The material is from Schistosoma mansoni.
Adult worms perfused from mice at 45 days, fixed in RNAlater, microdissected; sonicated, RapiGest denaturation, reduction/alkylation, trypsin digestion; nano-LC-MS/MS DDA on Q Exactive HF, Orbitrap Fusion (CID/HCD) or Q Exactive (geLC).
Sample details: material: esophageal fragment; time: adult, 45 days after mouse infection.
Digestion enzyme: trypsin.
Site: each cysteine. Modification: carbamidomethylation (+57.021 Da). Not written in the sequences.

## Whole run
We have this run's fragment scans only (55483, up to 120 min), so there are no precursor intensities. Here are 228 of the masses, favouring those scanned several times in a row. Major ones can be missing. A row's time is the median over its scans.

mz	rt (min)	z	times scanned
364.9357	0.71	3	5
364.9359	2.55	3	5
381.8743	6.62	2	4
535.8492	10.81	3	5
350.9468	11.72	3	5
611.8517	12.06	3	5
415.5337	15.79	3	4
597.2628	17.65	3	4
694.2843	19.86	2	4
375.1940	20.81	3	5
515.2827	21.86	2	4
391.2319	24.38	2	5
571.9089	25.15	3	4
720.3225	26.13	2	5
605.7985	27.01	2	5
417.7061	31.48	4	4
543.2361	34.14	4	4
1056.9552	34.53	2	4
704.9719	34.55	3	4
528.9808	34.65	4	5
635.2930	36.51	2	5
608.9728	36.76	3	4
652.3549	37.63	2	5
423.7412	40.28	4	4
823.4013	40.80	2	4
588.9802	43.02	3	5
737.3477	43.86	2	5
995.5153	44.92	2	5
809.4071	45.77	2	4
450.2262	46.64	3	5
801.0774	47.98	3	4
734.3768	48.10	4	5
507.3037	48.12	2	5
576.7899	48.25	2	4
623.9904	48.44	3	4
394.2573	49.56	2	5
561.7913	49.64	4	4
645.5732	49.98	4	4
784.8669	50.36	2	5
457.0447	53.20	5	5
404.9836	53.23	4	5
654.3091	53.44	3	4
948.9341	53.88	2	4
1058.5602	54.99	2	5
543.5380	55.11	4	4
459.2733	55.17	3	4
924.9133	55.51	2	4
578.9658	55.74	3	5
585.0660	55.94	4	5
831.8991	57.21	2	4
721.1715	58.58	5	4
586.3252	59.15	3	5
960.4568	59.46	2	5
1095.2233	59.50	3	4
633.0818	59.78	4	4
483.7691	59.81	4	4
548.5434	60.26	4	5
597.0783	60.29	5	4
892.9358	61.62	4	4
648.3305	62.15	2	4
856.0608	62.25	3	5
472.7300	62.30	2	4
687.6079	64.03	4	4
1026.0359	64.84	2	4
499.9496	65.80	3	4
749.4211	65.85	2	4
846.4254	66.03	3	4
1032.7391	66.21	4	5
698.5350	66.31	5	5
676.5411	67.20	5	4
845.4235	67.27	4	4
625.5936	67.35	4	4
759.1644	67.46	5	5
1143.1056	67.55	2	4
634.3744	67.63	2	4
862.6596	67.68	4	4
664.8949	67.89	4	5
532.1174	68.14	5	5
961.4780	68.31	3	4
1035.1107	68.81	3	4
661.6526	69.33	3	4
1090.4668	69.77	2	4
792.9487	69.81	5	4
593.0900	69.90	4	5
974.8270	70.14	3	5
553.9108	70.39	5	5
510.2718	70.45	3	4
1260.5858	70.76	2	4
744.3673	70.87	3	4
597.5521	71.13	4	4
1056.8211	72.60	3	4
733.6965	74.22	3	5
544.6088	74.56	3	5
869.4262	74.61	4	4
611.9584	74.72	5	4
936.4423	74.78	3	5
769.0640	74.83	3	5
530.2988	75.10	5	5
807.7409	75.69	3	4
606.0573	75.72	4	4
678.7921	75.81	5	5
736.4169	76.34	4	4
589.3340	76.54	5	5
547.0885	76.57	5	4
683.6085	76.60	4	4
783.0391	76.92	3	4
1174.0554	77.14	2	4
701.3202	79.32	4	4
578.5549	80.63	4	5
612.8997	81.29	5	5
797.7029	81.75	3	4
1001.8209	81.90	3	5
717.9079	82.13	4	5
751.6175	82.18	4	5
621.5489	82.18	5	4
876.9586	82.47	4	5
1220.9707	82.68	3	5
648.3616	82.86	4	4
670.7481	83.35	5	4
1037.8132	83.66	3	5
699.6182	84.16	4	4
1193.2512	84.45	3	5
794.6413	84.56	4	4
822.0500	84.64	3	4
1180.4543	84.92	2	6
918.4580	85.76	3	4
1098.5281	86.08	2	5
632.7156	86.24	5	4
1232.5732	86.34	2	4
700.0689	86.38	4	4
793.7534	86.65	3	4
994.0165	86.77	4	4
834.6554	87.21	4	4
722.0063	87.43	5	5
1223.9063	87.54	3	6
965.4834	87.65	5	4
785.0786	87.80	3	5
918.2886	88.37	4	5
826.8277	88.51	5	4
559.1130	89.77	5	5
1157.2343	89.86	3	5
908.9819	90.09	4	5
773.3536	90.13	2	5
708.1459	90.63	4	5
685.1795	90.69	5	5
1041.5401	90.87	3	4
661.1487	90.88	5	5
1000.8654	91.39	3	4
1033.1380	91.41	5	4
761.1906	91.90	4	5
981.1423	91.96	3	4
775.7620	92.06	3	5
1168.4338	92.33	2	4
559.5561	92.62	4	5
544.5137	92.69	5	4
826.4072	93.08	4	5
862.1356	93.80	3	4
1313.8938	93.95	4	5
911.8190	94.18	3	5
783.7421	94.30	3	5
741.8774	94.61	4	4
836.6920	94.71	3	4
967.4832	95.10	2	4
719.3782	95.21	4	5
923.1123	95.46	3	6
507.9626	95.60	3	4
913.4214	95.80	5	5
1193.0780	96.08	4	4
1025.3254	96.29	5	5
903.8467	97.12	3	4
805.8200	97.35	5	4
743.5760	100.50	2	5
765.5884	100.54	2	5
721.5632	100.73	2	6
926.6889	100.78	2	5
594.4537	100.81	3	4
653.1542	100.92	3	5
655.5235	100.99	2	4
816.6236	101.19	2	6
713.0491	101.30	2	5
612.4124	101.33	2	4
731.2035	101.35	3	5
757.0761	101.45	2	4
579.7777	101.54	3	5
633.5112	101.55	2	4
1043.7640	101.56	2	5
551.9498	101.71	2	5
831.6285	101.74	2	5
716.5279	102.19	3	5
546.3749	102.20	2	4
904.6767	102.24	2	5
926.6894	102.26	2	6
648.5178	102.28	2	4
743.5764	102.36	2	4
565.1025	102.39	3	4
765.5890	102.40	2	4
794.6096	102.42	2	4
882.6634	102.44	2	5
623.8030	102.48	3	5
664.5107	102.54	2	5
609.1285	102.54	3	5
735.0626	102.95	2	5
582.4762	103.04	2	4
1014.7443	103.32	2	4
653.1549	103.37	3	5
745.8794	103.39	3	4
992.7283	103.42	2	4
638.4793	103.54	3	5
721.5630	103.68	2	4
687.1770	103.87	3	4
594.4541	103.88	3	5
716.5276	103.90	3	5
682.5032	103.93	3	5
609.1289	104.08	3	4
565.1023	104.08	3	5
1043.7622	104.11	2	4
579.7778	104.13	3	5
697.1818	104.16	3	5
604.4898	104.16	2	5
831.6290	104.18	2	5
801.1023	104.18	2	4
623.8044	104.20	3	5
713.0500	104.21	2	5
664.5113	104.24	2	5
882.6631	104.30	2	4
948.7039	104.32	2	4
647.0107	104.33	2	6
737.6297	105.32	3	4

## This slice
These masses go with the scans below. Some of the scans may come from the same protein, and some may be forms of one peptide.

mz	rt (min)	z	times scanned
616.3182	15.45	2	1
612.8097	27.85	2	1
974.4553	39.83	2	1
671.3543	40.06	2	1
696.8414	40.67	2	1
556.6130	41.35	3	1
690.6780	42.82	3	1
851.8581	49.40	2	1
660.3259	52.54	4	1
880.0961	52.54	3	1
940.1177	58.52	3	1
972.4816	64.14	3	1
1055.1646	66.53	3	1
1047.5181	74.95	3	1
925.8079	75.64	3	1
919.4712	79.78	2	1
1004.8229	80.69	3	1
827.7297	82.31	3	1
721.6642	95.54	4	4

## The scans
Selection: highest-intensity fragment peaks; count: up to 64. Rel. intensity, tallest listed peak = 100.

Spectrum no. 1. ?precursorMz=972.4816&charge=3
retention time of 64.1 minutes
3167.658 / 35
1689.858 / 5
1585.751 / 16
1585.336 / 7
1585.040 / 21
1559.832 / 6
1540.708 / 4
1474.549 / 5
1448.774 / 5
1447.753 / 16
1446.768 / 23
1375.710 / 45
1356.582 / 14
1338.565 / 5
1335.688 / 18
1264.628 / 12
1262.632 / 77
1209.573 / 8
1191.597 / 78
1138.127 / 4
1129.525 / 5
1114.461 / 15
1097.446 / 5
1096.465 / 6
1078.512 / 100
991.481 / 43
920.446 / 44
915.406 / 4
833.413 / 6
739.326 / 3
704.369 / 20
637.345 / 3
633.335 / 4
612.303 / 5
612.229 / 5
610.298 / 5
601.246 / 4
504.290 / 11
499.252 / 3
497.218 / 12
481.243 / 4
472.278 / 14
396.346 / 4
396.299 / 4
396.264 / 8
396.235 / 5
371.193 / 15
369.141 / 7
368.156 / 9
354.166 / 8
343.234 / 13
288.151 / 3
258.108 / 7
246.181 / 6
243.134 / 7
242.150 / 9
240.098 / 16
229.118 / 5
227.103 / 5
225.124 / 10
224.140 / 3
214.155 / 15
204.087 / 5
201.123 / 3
Best hit: QLEQQENEDLELALALSASEAESNKR (near certain)
Ion assignments: 1078.512 is y10 | 1191.597 is y11 | 1262.632 is y12 | 1375.710 is y13 | 920.446 is y8 | 991.481 is y9 | 1446.768 is y14 | 704.369 is y6 | 240.098 is internal EQ-H2O | 214.155 is a2 | 371.193 is b3 | 1114.461 is b9 | 1356.582 is b11 | 504.290 is y4 | 225.124 is b2-NH3 | 242.150 is b2 | 354.166 is b3-NH3 | 258.108 is internal EQ | 243.134 is internal LE | 833.413 is y7 | 1559.832 is y15 | 1096.465 is b9-H2O | 1097.446 is b9-NH3 | 1338.565 is b11-H2O | 229.118 is internal DL | 1540.708 is b13 | 633.335 is y5 | 481.243 is b4-H2O | 201.123 is internal LS | 739.326 is b6-NH3 | 224.140 is b2-H2O | 499.252 is b4

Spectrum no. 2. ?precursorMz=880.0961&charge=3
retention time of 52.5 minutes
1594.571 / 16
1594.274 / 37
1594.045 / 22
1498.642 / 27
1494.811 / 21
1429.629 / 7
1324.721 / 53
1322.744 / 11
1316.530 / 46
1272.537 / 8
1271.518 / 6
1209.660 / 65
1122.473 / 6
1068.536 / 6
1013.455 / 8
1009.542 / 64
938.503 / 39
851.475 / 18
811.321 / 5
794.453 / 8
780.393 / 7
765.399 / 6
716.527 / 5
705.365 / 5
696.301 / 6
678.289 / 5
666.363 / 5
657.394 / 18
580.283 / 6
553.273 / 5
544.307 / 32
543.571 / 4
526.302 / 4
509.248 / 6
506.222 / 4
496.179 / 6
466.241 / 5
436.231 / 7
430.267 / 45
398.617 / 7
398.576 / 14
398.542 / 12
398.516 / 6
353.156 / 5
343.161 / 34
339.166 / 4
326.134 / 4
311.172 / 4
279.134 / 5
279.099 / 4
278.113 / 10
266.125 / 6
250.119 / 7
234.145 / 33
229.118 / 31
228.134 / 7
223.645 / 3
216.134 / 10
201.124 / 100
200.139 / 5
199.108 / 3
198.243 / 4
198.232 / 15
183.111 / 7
Best hit: DLNYDSLDHNEISIASGHINPVSK (near certain)
Ion assignments: 201.124 is a2 | 1209.660 is y12 | 1009.542 is y10 | 1316.530 is b11 | 430.267 is y4 | 938.503 is y9 | 343.161 is b3 | 234.145 is y2 | 544.307 is y5 | 229.118 is b2 | 1498.642 is b13-H2O | 657.394 is y6 | 851.475 is y8 | 1322.744 is y13 | 278.113 is internal NY | 216.134 is y2-H2O | 794.453 is y7 | 250.119 is internal NY-CO | 1429.629 is b12 | 228.134 is internal LN | 496.179 is internal DHNE | 200.139 is internal LN-CO | 353.156 is internal ASGH | 526.302 is y5-H2O | 506.222 is b4 | 311.172 is internal NPV | 279.099 is internal YD | 326.134 is b3-NH3

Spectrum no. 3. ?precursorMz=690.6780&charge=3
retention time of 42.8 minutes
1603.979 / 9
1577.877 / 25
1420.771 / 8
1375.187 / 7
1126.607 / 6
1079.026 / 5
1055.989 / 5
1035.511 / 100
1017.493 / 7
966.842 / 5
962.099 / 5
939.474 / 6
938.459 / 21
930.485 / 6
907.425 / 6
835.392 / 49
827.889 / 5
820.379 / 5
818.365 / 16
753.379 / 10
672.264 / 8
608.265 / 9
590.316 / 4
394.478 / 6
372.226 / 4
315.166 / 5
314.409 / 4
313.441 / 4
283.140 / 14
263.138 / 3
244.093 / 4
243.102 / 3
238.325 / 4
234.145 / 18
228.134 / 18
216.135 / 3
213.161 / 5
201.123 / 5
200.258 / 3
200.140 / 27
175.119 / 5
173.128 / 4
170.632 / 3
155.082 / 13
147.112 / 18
Best hit: KYDNSINLSPGQYNEISK (very likely)
Ion assignments: 1035.511 is b9 | 835.392 is b7 | 200.140 is internal IN-CO | 938.459 is y8 | 147.112 is y1 | 228.134 is internal IN | 234.145 is y2 | 818.365 is b7-NH3 | 283.140 is internal PGQ | 155.082 is internal PG | 753.379 is y6 | 608.265 is b5 | 1017.493 is b9-H2O | 201.123 is internal SI | 315.166 is internal NSI | 590.316 is y5 | 173.128 is internal SI-CO | 244.093 is internal NE | 216.135 is y2-H2O

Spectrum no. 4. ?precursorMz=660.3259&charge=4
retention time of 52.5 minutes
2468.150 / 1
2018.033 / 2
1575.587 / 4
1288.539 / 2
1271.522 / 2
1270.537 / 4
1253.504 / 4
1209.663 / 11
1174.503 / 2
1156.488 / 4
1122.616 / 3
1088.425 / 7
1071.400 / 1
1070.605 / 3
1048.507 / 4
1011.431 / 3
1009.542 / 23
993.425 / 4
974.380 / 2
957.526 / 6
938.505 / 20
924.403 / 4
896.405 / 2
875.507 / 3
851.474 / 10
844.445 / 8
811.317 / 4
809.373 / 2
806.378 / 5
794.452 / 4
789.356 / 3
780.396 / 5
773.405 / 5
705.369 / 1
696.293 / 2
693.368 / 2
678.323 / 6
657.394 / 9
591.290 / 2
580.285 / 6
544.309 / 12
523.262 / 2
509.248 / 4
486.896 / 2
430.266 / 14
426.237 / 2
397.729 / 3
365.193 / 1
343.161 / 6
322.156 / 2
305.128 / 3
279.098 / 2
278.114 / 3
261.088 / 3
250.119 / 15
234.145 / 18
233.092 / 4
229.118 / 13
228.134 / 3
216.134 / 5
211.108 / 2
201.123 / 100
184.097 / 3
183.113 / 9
Same neutral mass as scan 2, at another charge and at about the same time. The peaks in common include scan 2's y4, y5, y6, y7, y8, y9, y10 and y12.
Best hit: DLNYDSLDHNEISIASGHINPVSK (near certain)
Ion assignments: 201.123 is a2 | 1009.542 is y10 | 938.505 is y9 | 234.145 is y2 | 250.119 is internal NY-CO | 430.266 is y4 | 229.118 is b2 | 544.309 is y5 | 1209.663 is y12 | 851.474 is y8 | 657.394 is y6 | 343.161 is b3 | 216.134 is y2-H2O | 794.452 is y7 | 228.134 is internal LN | 278.114 is internal NY | 397.729 is y7++ | 1122.616 is y11 | 211.108 is b2-H2O | 279.098 is internal YD | 2018.033 is y19 | 426.237 is y8++ | 365.193 is internal HIN

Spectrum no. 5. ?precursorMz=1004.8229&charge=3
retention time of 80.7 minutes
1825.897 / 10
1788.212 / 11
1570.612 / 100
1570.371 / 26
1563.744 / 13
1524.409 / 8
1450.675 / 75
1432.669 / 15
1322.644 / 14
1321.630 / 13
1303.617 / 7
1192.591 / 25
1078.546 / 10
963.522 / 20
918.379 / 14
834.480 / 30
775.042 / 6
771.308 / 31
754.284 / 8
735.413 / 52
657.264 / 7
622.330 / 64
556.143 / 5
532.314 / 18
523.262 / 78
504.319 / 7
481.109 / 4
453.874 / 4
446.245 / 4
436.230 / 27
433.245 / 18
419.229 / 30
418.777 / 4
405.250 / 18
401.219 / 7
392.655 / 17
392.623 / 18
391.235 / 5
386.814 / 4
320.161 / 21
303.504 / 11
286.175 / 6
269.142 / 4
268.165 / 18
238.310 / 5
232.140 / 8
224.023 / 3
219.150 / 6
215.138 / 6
Best hit: ITAFVPNDGCLNFIEENDEVLVSGFGR (near certain)
Ion assignments: 523.262 is y5 | 1450.675 is y13 | 622.330 is y6 | 735.413 is y7 | 834.480 is y8 | 419.229 is internal TAFV | 436.230 is y4 | 1192.591 is y11 | 320.161 is internal TAF | 963.522 is y9 | 532.314 is b5 | 433.245 is b4 | 405.250 is a4 | 268.165 is b3-H2O | 1432.669 is b13-NH3 | 1322.644 is y12 M+1 | 1563.744 is y14 | 1321.630 is y12 | 1078.546 is y10 | 232.140 is y2 | 1303.617 is y12-H2O | 504.319 is a5 | 657.264 is internal PNDGCL | 215.138 is b2 | 286.175 is b3

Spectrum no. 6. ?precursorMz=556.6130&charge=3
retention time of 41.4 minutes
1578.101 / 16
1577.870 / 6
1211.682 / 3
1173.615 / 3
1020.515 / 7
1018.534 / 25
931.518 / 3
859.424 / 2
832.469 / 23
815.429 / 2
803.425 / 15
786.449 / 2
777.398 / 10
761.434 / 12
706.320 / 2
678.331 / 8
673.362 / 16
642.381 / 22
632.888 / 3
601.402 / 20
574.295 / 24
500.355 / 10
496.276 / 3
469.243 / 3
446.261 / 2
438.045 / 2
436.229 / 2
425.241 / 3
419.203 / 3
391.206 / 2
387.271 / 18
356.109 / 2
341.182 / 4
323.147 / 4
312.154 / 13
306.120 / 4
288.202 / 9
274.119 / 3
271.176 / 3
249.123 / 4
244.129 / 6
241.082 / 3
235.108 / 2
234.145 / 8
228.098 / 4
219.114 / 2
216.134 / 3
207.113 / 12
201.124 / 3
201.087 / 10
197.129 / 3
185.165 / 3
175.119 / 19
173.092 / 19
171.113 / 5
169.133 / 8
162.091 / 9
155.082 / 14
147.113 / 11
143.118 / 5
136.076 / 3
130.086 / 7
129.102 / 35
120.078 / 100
Best hit: AEEFAVDKVTEDVSK with an M+1 precursor (very likely)
Ion assignments: 129.102 is y1-H2O | 173.092 is a2 | 147.113 is y1 | 201.087 is b2 | 777.398 is y7 | 234.145 is y2 | 678.331 is y6 | 1020.515 is y9 | 130.086 is y1-NH3 | 216.134 is y2-H2O
Probably co-isolated: QGHLITTDGTPVDLAK (3+, m/z 555.97): 323.147 is b3 | 436.229 is b4 | 446.261 is y4 | 642.381 is y6

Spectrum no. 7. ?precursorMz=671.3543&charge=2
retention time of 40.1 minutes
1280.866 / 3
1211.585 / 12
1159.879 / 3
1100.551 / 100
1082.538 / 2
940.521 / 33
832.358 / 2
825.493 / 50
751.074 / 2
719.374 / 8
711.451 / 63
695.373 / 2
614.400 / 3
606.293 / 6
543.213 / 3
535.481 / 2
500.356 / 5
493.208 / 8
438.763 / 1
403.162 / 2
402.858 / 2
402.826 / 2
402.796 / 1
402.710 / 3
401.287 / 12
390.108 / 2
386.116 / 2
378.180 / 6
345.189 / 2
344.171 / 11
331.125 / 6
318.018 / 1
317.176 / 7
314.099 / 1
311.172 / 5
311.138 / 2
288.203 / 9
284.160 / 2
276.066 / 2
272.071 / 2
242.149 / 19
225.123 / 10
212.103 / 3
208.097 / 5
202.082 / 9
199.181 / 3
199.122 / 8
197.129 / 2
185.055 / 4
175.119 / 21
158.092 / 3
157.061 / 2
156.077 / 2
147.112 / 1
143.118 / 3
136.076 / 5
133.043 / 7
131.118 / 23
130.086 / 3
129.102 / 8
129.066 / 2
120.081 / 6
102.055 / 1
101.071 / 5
Best hit: LQCDNPNVILR (near certain)
Ion assignments: 1100.551 is y9 | 711.451 is y6 | 825.493 is y7 | 940.521 is y8 | 175.119 is y1 | 242.149 is b2 | 1211.585 is y10-NH3 | 401.287 is y3 | 225.123 is b2-NH3 | 288.203 is y2 | 133.043 is immonium C(cam) | 606.293 is y10-NH3++ | 101.071 is immonium Q | 311.172 is internal PNV | 500.356 is y4 | 614.400 is y5 | 212.103 is internal NP | 158.092 is y1-NH3 | 1082.538 is y9-H2O | 390.108 is internal CDN | 276.066 is internal CD

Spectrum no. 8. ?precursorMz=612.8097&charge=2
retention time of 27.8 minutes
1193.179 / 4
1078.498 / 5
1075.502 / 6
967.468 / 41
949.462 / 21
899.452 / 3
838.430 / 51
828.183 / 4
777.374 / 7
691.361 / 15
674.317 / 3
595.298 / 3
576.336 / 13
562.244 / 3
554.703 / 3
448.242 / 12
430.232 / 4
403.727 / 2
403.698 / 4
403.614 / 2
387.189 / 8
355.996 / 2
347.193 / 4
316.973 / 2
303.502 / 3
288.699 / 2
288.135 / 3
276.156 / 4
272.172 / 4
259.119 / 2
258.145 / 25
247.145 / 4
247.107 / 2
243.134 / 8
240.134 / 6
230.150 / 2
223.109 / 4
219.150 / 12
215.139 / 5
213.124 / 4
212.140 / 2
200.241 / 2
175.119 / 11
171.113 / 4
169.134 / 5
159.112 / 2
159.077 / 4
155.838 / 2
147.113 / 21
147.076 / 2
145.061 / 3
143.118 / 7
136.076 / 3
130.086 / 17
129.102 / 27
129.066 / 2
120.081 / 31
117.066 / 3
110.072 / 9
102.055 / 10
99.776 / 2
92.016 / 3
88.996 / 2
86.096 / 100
Best hit: SGLEFDKTAEK (near certain)
Ion assignments: 86.096 is immonium L/I | 838.430 is y7 | 967.468 is y8 | 120.081 is immonium F | 129.102 is y1-H2O | 258.145 is b3 | 949.462 is b9 | 147.113 is y1 | 130.086 is y1-NH3 | 691.361 is y6 | 576.336 is y5 | 448.242 is y4 | 102.055 is immonium E | 387.189 is b4 | 243.134 is internal LE | 143.118 is internal GL-CO | 777.374 is b7 | 240.134 is b3-H2O | 215.139 is internal LE-CO | 1078.498 is b10 | 347.193 is y3 | 430.232 is y4-H2O | 171.113 is internal GL | 276.156 is y2 | 145.061 is b2 | 117.066 is a2 | 230.150 is a3

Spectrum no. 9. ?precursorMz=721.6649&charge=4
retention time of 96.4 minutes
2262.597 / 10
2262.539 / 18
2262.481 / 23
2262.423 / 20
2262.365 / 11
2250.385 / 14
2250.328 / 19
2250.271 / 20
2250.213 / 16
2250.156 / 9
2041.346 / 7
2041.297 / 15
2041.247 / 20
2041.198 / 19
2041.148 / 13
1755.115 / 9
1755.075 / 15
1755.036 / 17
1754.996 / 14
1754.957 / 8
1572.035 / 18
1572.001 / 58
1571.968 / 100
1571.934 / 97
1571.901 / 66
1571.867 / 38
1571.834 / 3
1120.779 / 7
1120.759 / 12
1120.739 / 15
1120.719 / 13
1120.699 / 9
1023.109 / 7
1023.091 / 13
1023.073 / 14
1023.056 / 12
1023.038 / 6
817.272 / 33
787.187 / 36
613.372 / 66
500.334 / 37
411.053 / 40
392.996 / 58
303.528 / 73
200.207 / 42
Best hit: no peptide assigned

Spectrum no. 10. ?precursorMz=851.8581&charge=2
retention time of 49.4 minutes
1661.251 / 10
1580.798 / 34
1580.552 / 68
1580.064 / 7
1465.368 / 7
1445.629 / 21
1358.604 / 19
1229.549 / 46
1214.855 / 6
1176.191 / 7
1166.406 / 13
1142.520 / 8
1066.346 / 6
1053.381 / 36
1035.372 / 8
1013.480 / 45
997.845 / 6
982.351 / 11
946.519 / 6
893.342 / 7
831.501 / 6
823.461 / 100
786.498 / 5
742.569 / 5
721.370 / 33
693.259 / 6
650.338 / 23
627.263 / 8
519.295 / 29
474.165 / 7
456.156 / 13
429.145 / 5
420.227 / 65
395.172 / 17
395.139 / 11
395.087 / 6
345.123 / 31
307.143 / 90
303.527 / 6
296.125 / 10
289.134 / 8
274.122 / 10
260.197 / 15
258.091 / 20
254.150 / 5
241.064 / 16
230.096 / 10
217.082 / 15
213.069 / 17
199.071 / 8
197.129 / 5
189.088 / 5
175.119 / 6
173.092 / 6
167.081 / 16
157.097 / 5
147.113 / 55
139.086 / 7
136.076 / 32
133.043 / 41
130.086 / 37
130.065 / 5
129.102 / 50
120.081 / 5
Best hit: CPSESEYEAMVLCK (near certain)
Ion assignments: 307.143 is y2 | 420.227 is y3 | 147.113 is y1 | 129.102 is y1-H2O | 1229.549 is y10 | 1013.480 is y8 | 133.043 is a1 | 130.086 is y1-NH3 | 1053.381 is b9 | 721.370 is y6 | 136.076 is immonium Y | 345.123 is b3 | 519.295 is y4 | 650.338 is y5 | 1445.629 is y12 | 258.091 is b2 | 1358.604 is y11 | 217.082 is internal SE | 456.156 is b4-H2O | 1166.406 is b10-H2O | 982.351 is b8 | 274.122 is internal LC | 230.096 is a2 | 199.071 is internal SE-H2O | 1142.520 is y9 | 1035.372 is b9-H2O | 289.134 is y2-H2O | 474.165 is b4 | 189.088 is internal SE-CO

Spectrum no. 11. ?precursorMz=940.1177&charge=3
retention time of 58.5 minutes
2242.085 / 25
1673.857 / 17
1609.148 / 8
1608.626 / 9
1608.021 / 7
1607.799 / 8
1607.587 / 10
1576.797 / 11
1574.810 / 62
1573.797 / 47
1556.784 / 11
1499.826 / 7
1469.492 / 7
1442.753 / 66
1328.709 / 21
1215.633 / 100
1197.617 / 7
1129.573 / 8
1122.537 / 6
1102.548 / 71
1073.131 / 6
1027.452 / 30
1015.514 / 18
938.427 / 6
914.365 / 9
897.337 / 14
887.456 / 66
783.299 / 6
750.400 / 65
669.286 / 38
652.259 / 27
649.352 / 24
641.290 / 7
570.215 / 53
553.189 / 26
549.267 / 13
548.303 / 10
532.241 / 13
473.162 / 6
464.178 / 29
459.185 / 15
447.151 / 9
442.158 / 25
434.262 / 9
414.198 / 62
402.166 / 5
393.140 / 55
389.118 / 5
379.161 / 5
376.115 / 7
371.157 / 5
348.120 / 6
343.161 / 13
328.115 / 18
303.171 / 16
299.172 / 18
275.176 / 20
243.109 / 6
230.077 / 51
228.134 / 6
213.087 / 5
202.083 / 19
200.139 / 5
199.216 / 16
Best hit: AINDYPDDNQVMNILSQHTTNSSLK (near certain)
Ion assignments: 1215.633 is y11 | 1102.548 is y10 | 1442.753 is y13 | 887.456 is y8 | 750.400 is y7 | 1574.810 is y14 M+1 | 414.198 is b4 | 393.140 is internal NDY | 570.215 is internal PDDNQ | 230.077 is internal ND | 1573.797 is y14 | 669.286 is internal PDDNQV | 442.158 is internal PDDN | 2242.085 is y20 | 649.352 is y6 | 1328.709 is y12 | 202.083 is internal NS | 328.115 is internal PDD | 1015.514 is y9 | 299.172 is b3 | 343.161 is internal IND | 1556.784 is y14-NH3 | 548.303 is y5 | 434.262 is y4 | 1197.617 is y11-H2O | 243.109 is internal NQ | 228.134 is internal IN | 473.162 is internal DDNQ | 200.139 is internal IN-CO | 213.087 is internal PD

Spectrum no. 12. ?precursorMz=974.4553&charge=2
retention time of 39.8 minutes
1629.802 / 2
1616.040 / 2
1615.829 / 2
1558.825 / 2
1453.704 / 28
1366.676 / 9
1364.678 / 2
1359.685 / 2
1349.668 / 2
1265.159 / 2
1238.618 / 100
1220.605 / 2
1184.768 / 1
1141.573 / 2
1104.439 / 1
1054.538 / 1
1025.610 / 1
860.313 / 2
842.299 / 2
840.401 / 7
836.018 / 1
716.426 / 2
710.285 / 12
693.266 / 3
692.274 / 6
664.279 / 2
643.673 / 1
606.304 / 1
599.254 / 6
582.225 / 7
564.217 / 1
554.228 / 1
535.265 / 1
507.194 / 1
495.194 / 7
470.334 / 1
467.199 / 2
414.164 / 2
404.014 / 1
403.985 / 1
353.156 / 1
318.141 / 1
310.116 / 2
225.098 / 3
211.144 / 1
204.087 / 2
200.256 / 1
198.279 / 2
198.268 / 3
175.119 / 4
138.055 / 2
Best hit: GQGDHSQPSTLSFATCVR (near certain)
Ion assignments: 1238.618 is y11 | 1453.704 is y13 | 710.285 is b7 | 1366.676 is y12 | 582.225 is b6 | 495.194 is b5 | 840.401 is y7 | 692.274 is b7-H2O | 175.119 is y1 | 225.098 is b3-H2O | 1220.605 is y11-H2O | 467.199 is a5 | 1141.573 is y10 | 310.116 is internal GDH | 535.265 is y4 | 1054.538 is y9 | 564.217 is b6-H2O | 554.228 is a6 | 353.156 is internal HSQ | 606.304 is y5

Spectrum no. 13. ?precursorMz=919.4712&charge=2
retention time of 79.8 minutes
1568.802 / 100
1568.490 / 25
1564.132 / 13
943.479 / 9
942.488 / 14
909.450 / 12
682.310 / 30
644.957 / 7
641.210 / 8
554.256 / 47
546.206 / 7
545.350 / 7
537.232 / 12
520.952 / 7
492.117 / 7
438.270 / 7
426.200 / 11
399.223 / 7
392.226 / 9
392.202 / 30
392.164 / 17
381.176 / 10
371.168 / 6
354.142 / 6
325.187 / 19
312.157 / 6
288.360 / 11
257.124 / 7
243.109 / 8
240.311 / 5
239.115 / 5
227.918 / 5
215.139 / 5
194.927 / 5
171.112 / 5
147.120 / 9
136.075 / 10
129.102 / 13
Best hit: (pyro)-QSINQQITPGIGISDGNI (very likely)
Ion assignments: 554.256 is b5 | 682.310 is b6 | 325.187 is internal PGIG | 942.488 is y10 | 537.232 is b5-NH3 | 426.200 is b4 | 438.270 is internal PGIGI | 371.168 is internal NQQ | 312.157 is b3

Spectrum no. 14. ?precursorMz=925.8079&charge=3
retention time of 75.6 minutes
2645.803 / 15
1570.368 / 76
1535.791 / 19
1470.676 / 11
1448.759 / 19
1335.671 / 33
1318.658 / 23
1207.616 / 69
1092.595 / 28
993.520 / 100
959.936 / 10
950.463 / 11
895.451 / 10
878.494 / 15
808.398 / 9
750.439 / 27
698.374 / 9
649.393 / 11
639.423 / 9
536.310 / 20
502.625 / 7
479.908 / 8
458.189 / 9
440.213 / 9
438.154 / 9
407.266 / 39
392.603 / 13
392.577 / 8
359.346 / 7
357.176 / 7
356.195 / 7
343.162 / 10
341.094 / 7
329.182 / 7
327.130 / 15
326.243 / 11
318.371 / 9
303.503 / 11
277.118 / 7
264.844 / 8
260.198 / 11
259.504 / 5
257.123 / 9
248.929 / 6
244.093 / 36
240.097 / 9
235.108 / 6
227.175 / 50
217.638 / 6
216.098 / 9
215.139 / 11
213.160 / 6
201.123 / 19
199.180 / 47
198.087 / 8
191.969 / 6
Best hit: ILVENEQSAQQSLQDVDQTLEFLK (near certain)
Ion assignments: 993.520 is y8 | 1207.616 is y10 | 227.175 is b2 | 199.180 is a2 | 407.266 is y3 | 244.093 is internal EN | 1335.671 is y11 | 1092.595 is y9 | 750.439 is y6 | 1318.658 is y11-NH3 | 536.310 is y4 | 1535.791 is y13 | 1448.759 is y12 | 201.123 is internal SL | 878.494 is y7 | 260.198 is y2 | 326.243 is b3 | 649.393 is y5 | 215.139 is internal TL | 895.451 is b8-H2O | 343.162 is internal VEN | 216.098 is internal QS | 257.123 is internal QQ | 458.189 is internal QDVD | 698.374 is b6 | 198.087 is internal QS-H2O | 277.118 is internal EF | 329.182 is internal QSL | 357.176 is internal LQD | 213.160 is internal LV

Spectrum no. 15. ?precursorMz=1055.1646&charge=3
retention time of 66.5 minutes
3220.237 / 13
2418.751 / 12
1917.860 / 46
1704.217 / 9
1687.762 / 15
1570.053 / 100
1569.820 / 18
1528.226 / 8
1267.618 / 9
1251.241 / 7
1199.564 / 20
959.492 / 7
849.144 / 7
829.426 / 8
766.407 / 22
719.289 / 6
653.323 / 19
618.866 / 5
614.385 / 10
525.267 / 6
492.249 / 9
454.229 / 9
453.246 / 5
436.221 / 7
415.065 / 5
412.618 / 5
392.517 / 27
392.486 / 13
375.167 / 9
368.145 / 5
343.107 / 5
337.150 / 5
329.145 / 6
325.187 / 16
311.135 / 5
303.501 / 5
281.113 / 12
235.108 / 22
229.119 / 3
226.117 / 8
Best hit: YTQVVTHPSDAPNNYTEPGAVEAQLISFD (very likely)
Ion assignments: 1917.860 is b17 | 1199.564 is b11 | 325.187 is internal PGAV | 1687.762 is b15 | 281.113 is y2 | 454.229 is internal PGAVE | 492.249 is b4 | 375.167 is b3-H2O | 829.426 is b7 | 226.117 is internal PGA | 329.145 is internal EAQ | 525.267 is internal PGAVEA | 368.145 is y3 | 311.135 is internal EAQ-H2O

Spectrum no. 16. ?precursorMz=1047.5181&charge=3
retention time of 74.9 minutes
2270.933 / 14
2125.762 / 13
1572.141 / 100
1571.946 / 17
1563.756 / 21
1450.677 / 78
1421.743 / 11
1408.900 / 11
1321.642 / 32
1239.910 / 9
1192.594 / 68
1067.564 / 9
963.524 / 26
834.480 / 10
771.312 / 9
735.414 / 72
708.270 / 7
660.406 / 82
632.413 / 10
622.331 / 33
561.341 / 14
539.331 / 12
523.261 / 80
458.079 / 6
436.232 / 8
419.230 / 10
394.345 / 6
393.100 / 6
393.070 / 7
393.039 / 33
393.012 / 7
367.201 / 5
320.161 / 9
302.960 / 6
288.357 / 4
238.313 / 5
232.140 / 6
Relative to scan 5, this peptide measures about 128.09 Da heavier. Recurring here: that scan's y6, y7, y8, y9, y11, y12, y13 and y14. Moved by the same mass: scan 5's b4 to 561.341 (b5 here), b5 to 660.406 (b6 here).
Best hit: KITAFVPNDGCLNFIEENDEVLVSGFGR (very likely)
Ion assignments: 660.406 is b6 | 523.261 is y5 | 1450.677 is y13 | 735.414 is y7 | 1192.594 is y11 | 622.331 is y6 | 1321.642 is y12 | 963.524 is y9 | 1563.756 is y14 | 561.341 is b5 | 419.230 is internal TAFV | 834.480 is y8 | 632.413 is a6 | 320.161 is internal TAF | 436.232 is y4 | 232.140 is y2

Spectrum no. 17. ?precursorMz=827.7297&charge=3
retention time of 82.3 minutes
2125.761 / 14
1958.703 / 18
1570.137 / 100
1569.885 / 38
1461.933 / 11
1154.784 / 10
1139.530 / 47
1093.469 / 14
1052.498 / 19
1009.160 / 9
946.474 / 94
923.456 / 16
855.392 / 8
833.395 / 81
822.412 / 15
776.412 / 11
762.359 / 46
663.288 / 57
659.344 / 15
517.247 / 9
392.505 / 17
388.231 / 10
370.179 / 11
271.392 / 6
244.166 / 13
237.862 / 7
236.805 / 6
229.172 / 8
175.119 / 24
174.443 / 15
Best hit: ATSEM(ox)LIESDIESIIAVCDNVR (very likely)
Ion assignments: 946.474 is y8 | 833.395 is y7 | 663.288 is y5 | 762.359 is b7 | 175.119 is y1 | 1093.469 is b10 | 388.231 is y3

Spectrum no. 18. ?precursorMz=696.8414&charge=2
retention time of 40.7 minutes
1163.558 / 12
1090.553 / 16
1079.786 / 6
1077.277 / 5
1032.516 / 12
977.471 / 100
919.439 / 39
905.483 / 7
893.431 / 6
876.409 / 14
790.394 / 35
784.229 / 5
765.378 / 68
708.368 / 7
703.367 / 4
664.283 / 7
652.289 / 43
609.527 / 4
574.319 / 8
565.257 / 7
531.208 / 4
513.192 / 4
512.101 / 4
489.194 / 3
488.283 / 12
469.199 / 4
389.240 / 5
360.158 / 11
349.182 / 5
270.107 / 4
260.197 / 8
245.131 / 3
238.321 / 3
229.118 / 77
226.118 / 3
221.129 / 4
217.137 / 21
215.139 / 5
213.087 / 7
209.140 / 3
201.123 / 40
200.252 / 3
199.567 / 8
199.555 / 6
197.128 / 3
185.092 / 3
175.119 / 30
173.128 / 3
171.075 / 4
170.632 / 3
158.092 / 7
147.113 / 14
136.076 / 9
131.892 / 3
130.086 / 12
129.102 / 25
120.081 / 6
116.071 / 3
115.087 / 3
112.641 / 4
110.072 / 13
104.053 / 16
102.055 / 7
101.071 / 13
Best hit: VEMLESENAELK with an M+1 precursor (near certain)
Ion assignments: 229.118 is b2 | 201.123 is a2 | 919.439 is y8 | 790.394 is y7 | 129.102 is y1-H2O | 104.053 is immonium M | 147.113 is y1 | 1163.558 is y10 | 1032.516 is y9 | 130.086 is y1-NH3 | 360.158 is b3 | 574.319 is y5 | 260.197 is y2 | 102.055 is immonium E | 389.240 is y3 | 703.367 is y6

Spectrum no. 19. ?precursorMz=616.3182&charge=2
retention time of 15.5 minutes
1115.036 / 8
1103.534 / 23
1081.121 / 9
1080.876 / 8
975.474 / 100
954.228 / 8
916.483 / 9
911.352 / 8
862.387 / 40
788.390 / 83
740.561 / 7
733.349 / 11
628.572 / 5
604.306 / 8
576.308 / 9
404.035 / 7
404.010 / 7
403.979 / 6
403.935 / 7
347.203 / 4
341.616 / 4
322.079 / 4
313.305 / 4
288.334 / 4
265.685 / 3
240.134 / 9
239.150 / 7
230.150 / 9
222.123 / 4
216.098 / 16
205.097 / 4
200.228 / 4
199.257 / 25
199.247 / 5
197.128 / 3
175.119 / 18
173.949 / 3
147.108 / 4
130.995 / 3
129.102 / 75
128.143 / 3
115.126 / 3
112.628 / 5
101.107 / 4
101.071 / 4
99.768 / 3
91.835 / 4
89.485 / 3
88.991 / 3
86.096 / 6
Best hit: KQIEEQEATR (near certain)
Ion assignments: 975.474 is y8 | 862.387 is y7 | 1103.534 is y9 | 175.119 is y1 | 733.349 is y6 | 240.134 is b2-NH3 | 604.306 is y5 | 239.150 is b2-H2O | 86.096 is immonium L/I | 101.071 is immonium Q | 347.203 is y3 | 101.107 is a1

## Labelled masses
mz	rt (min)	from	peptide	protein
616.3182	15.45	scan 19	KQIEEQEATR	Hepatocyte growth factor-regulated tyrosine kinase substrate (A0A3Q0KJA8)
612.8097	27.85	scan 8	SGLEFDKTAEK	Putative geranylgeranyl pyrophosphate synthase (G4VP93)
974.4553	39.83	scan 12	GQGDHSQPSTLSFATCVR	Venom protein (G4VNL7)
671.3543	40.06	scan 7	LQCDNPNVILR	Hepatocyte growth factor-regulated tyrosine kinase substrate (A0A3Q0KJA8)
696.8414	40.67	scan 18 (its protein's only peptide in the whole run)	VEMLESENAELK with an M+1 precursor	c-Myc-binding protein (A0A3Q0KDW1) (rests on one peptide)
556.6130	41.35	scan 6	AEEFAVDKVTEDVSK with an M+1 precursor	-
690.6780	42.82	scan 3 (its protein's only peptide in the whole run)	KYDNSINLSPGQYNEISK	Phosphatidylinositol-glycan biosynthesis class S protein (A0A3Q0KUD6) (rests on one peptide)
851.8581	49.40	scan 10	CPSESEYEAMVLCK	Putative geranylgeranyl pyrophosphate synthase (G4VP93)
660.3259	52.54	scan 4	DLNYDSLDHNEISIASGHINPVSK	Putative geranylgeranyl pyrophosphate synthase (G4VP93)
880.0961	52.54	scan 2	DLNYDSLDHNEISIASGHINPVSK	Putative geranylgeranyl pyrophosphate synthase (G4VP93)
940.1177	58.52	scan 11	AINDYPDDNQVMNILSQHTTNSSLK	Putative geranylgeranyl pyrophosphate synthase (G4VP93)
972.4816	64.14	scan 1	QLEQQENEDLELALALSASEAESNKR	Hepatocyte growth factor-regulated tyrosine kinase substrate (A0A3Q0KJA8)
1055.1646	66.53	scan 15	YTQVVTHPSDAPNNYTEPGAVEAQLISFD	Hepatocyte growth factor-regulated tyrosine kinase substrate (A0A3Q0KJA8)
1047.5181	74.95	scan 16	KITAFVPNDGCLNFIEENDEVLVSGFGR	Small ribosomal subunit protein uS12 (G4VRC6)
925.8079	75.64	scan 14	ILVENEQSAQQSLQDVDQTLEFLK	Prefoldin subunit 3 (G4VDV2)
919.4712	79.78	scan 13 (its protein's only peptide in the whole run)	(pyro)-QSINQQITPGIGISDGNI	c-Myc-binding protein (A0A3Q0KDW1) (rests on one peptide)
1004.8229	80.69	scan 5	ITAFVPNDGCLNFIEENDEVLVSGFGR	Small ribosomal subunit protein uS12 (G4VRC6)
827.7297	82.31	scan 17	ATSEM(ox)LIESDIESIIAVCDNVR	Hepatocyte growth factor-regulated tyrosine kinase substrate (A0A3Q0KJA8)
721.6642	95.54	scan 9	unlabelled	-

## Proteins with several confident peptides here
- Scans 1, 7, 15, 17 and 19: 5 peptides of Hepatocyte growth factor-regulated tyrosine kinase substrate (A0A3Q0KJA8). These scans cover residues 16-37, 54-64, 248-273, 501-510 and 710-738 of its 738 residues.
- Scans 2, 4, 8, 10 and 11: 4 peptides of Putative geranylgeranyl pyrophosphate synthase (G4VP93). These scans cover residues 6-16, 144-157, 226-250 and 315-338 of its 338 residues.
- Scans 5 and 16: 2 peptides of Small ribosomal subunit protein uS12 (G4VRC6). These scans cover residues 82-109 of its 145 residues.
- Scans 13 and 18: 2 peptides of c-Myc-binding protein (A0A3Q0KDW1). These scans cover residues 76-105 of its 105 residues.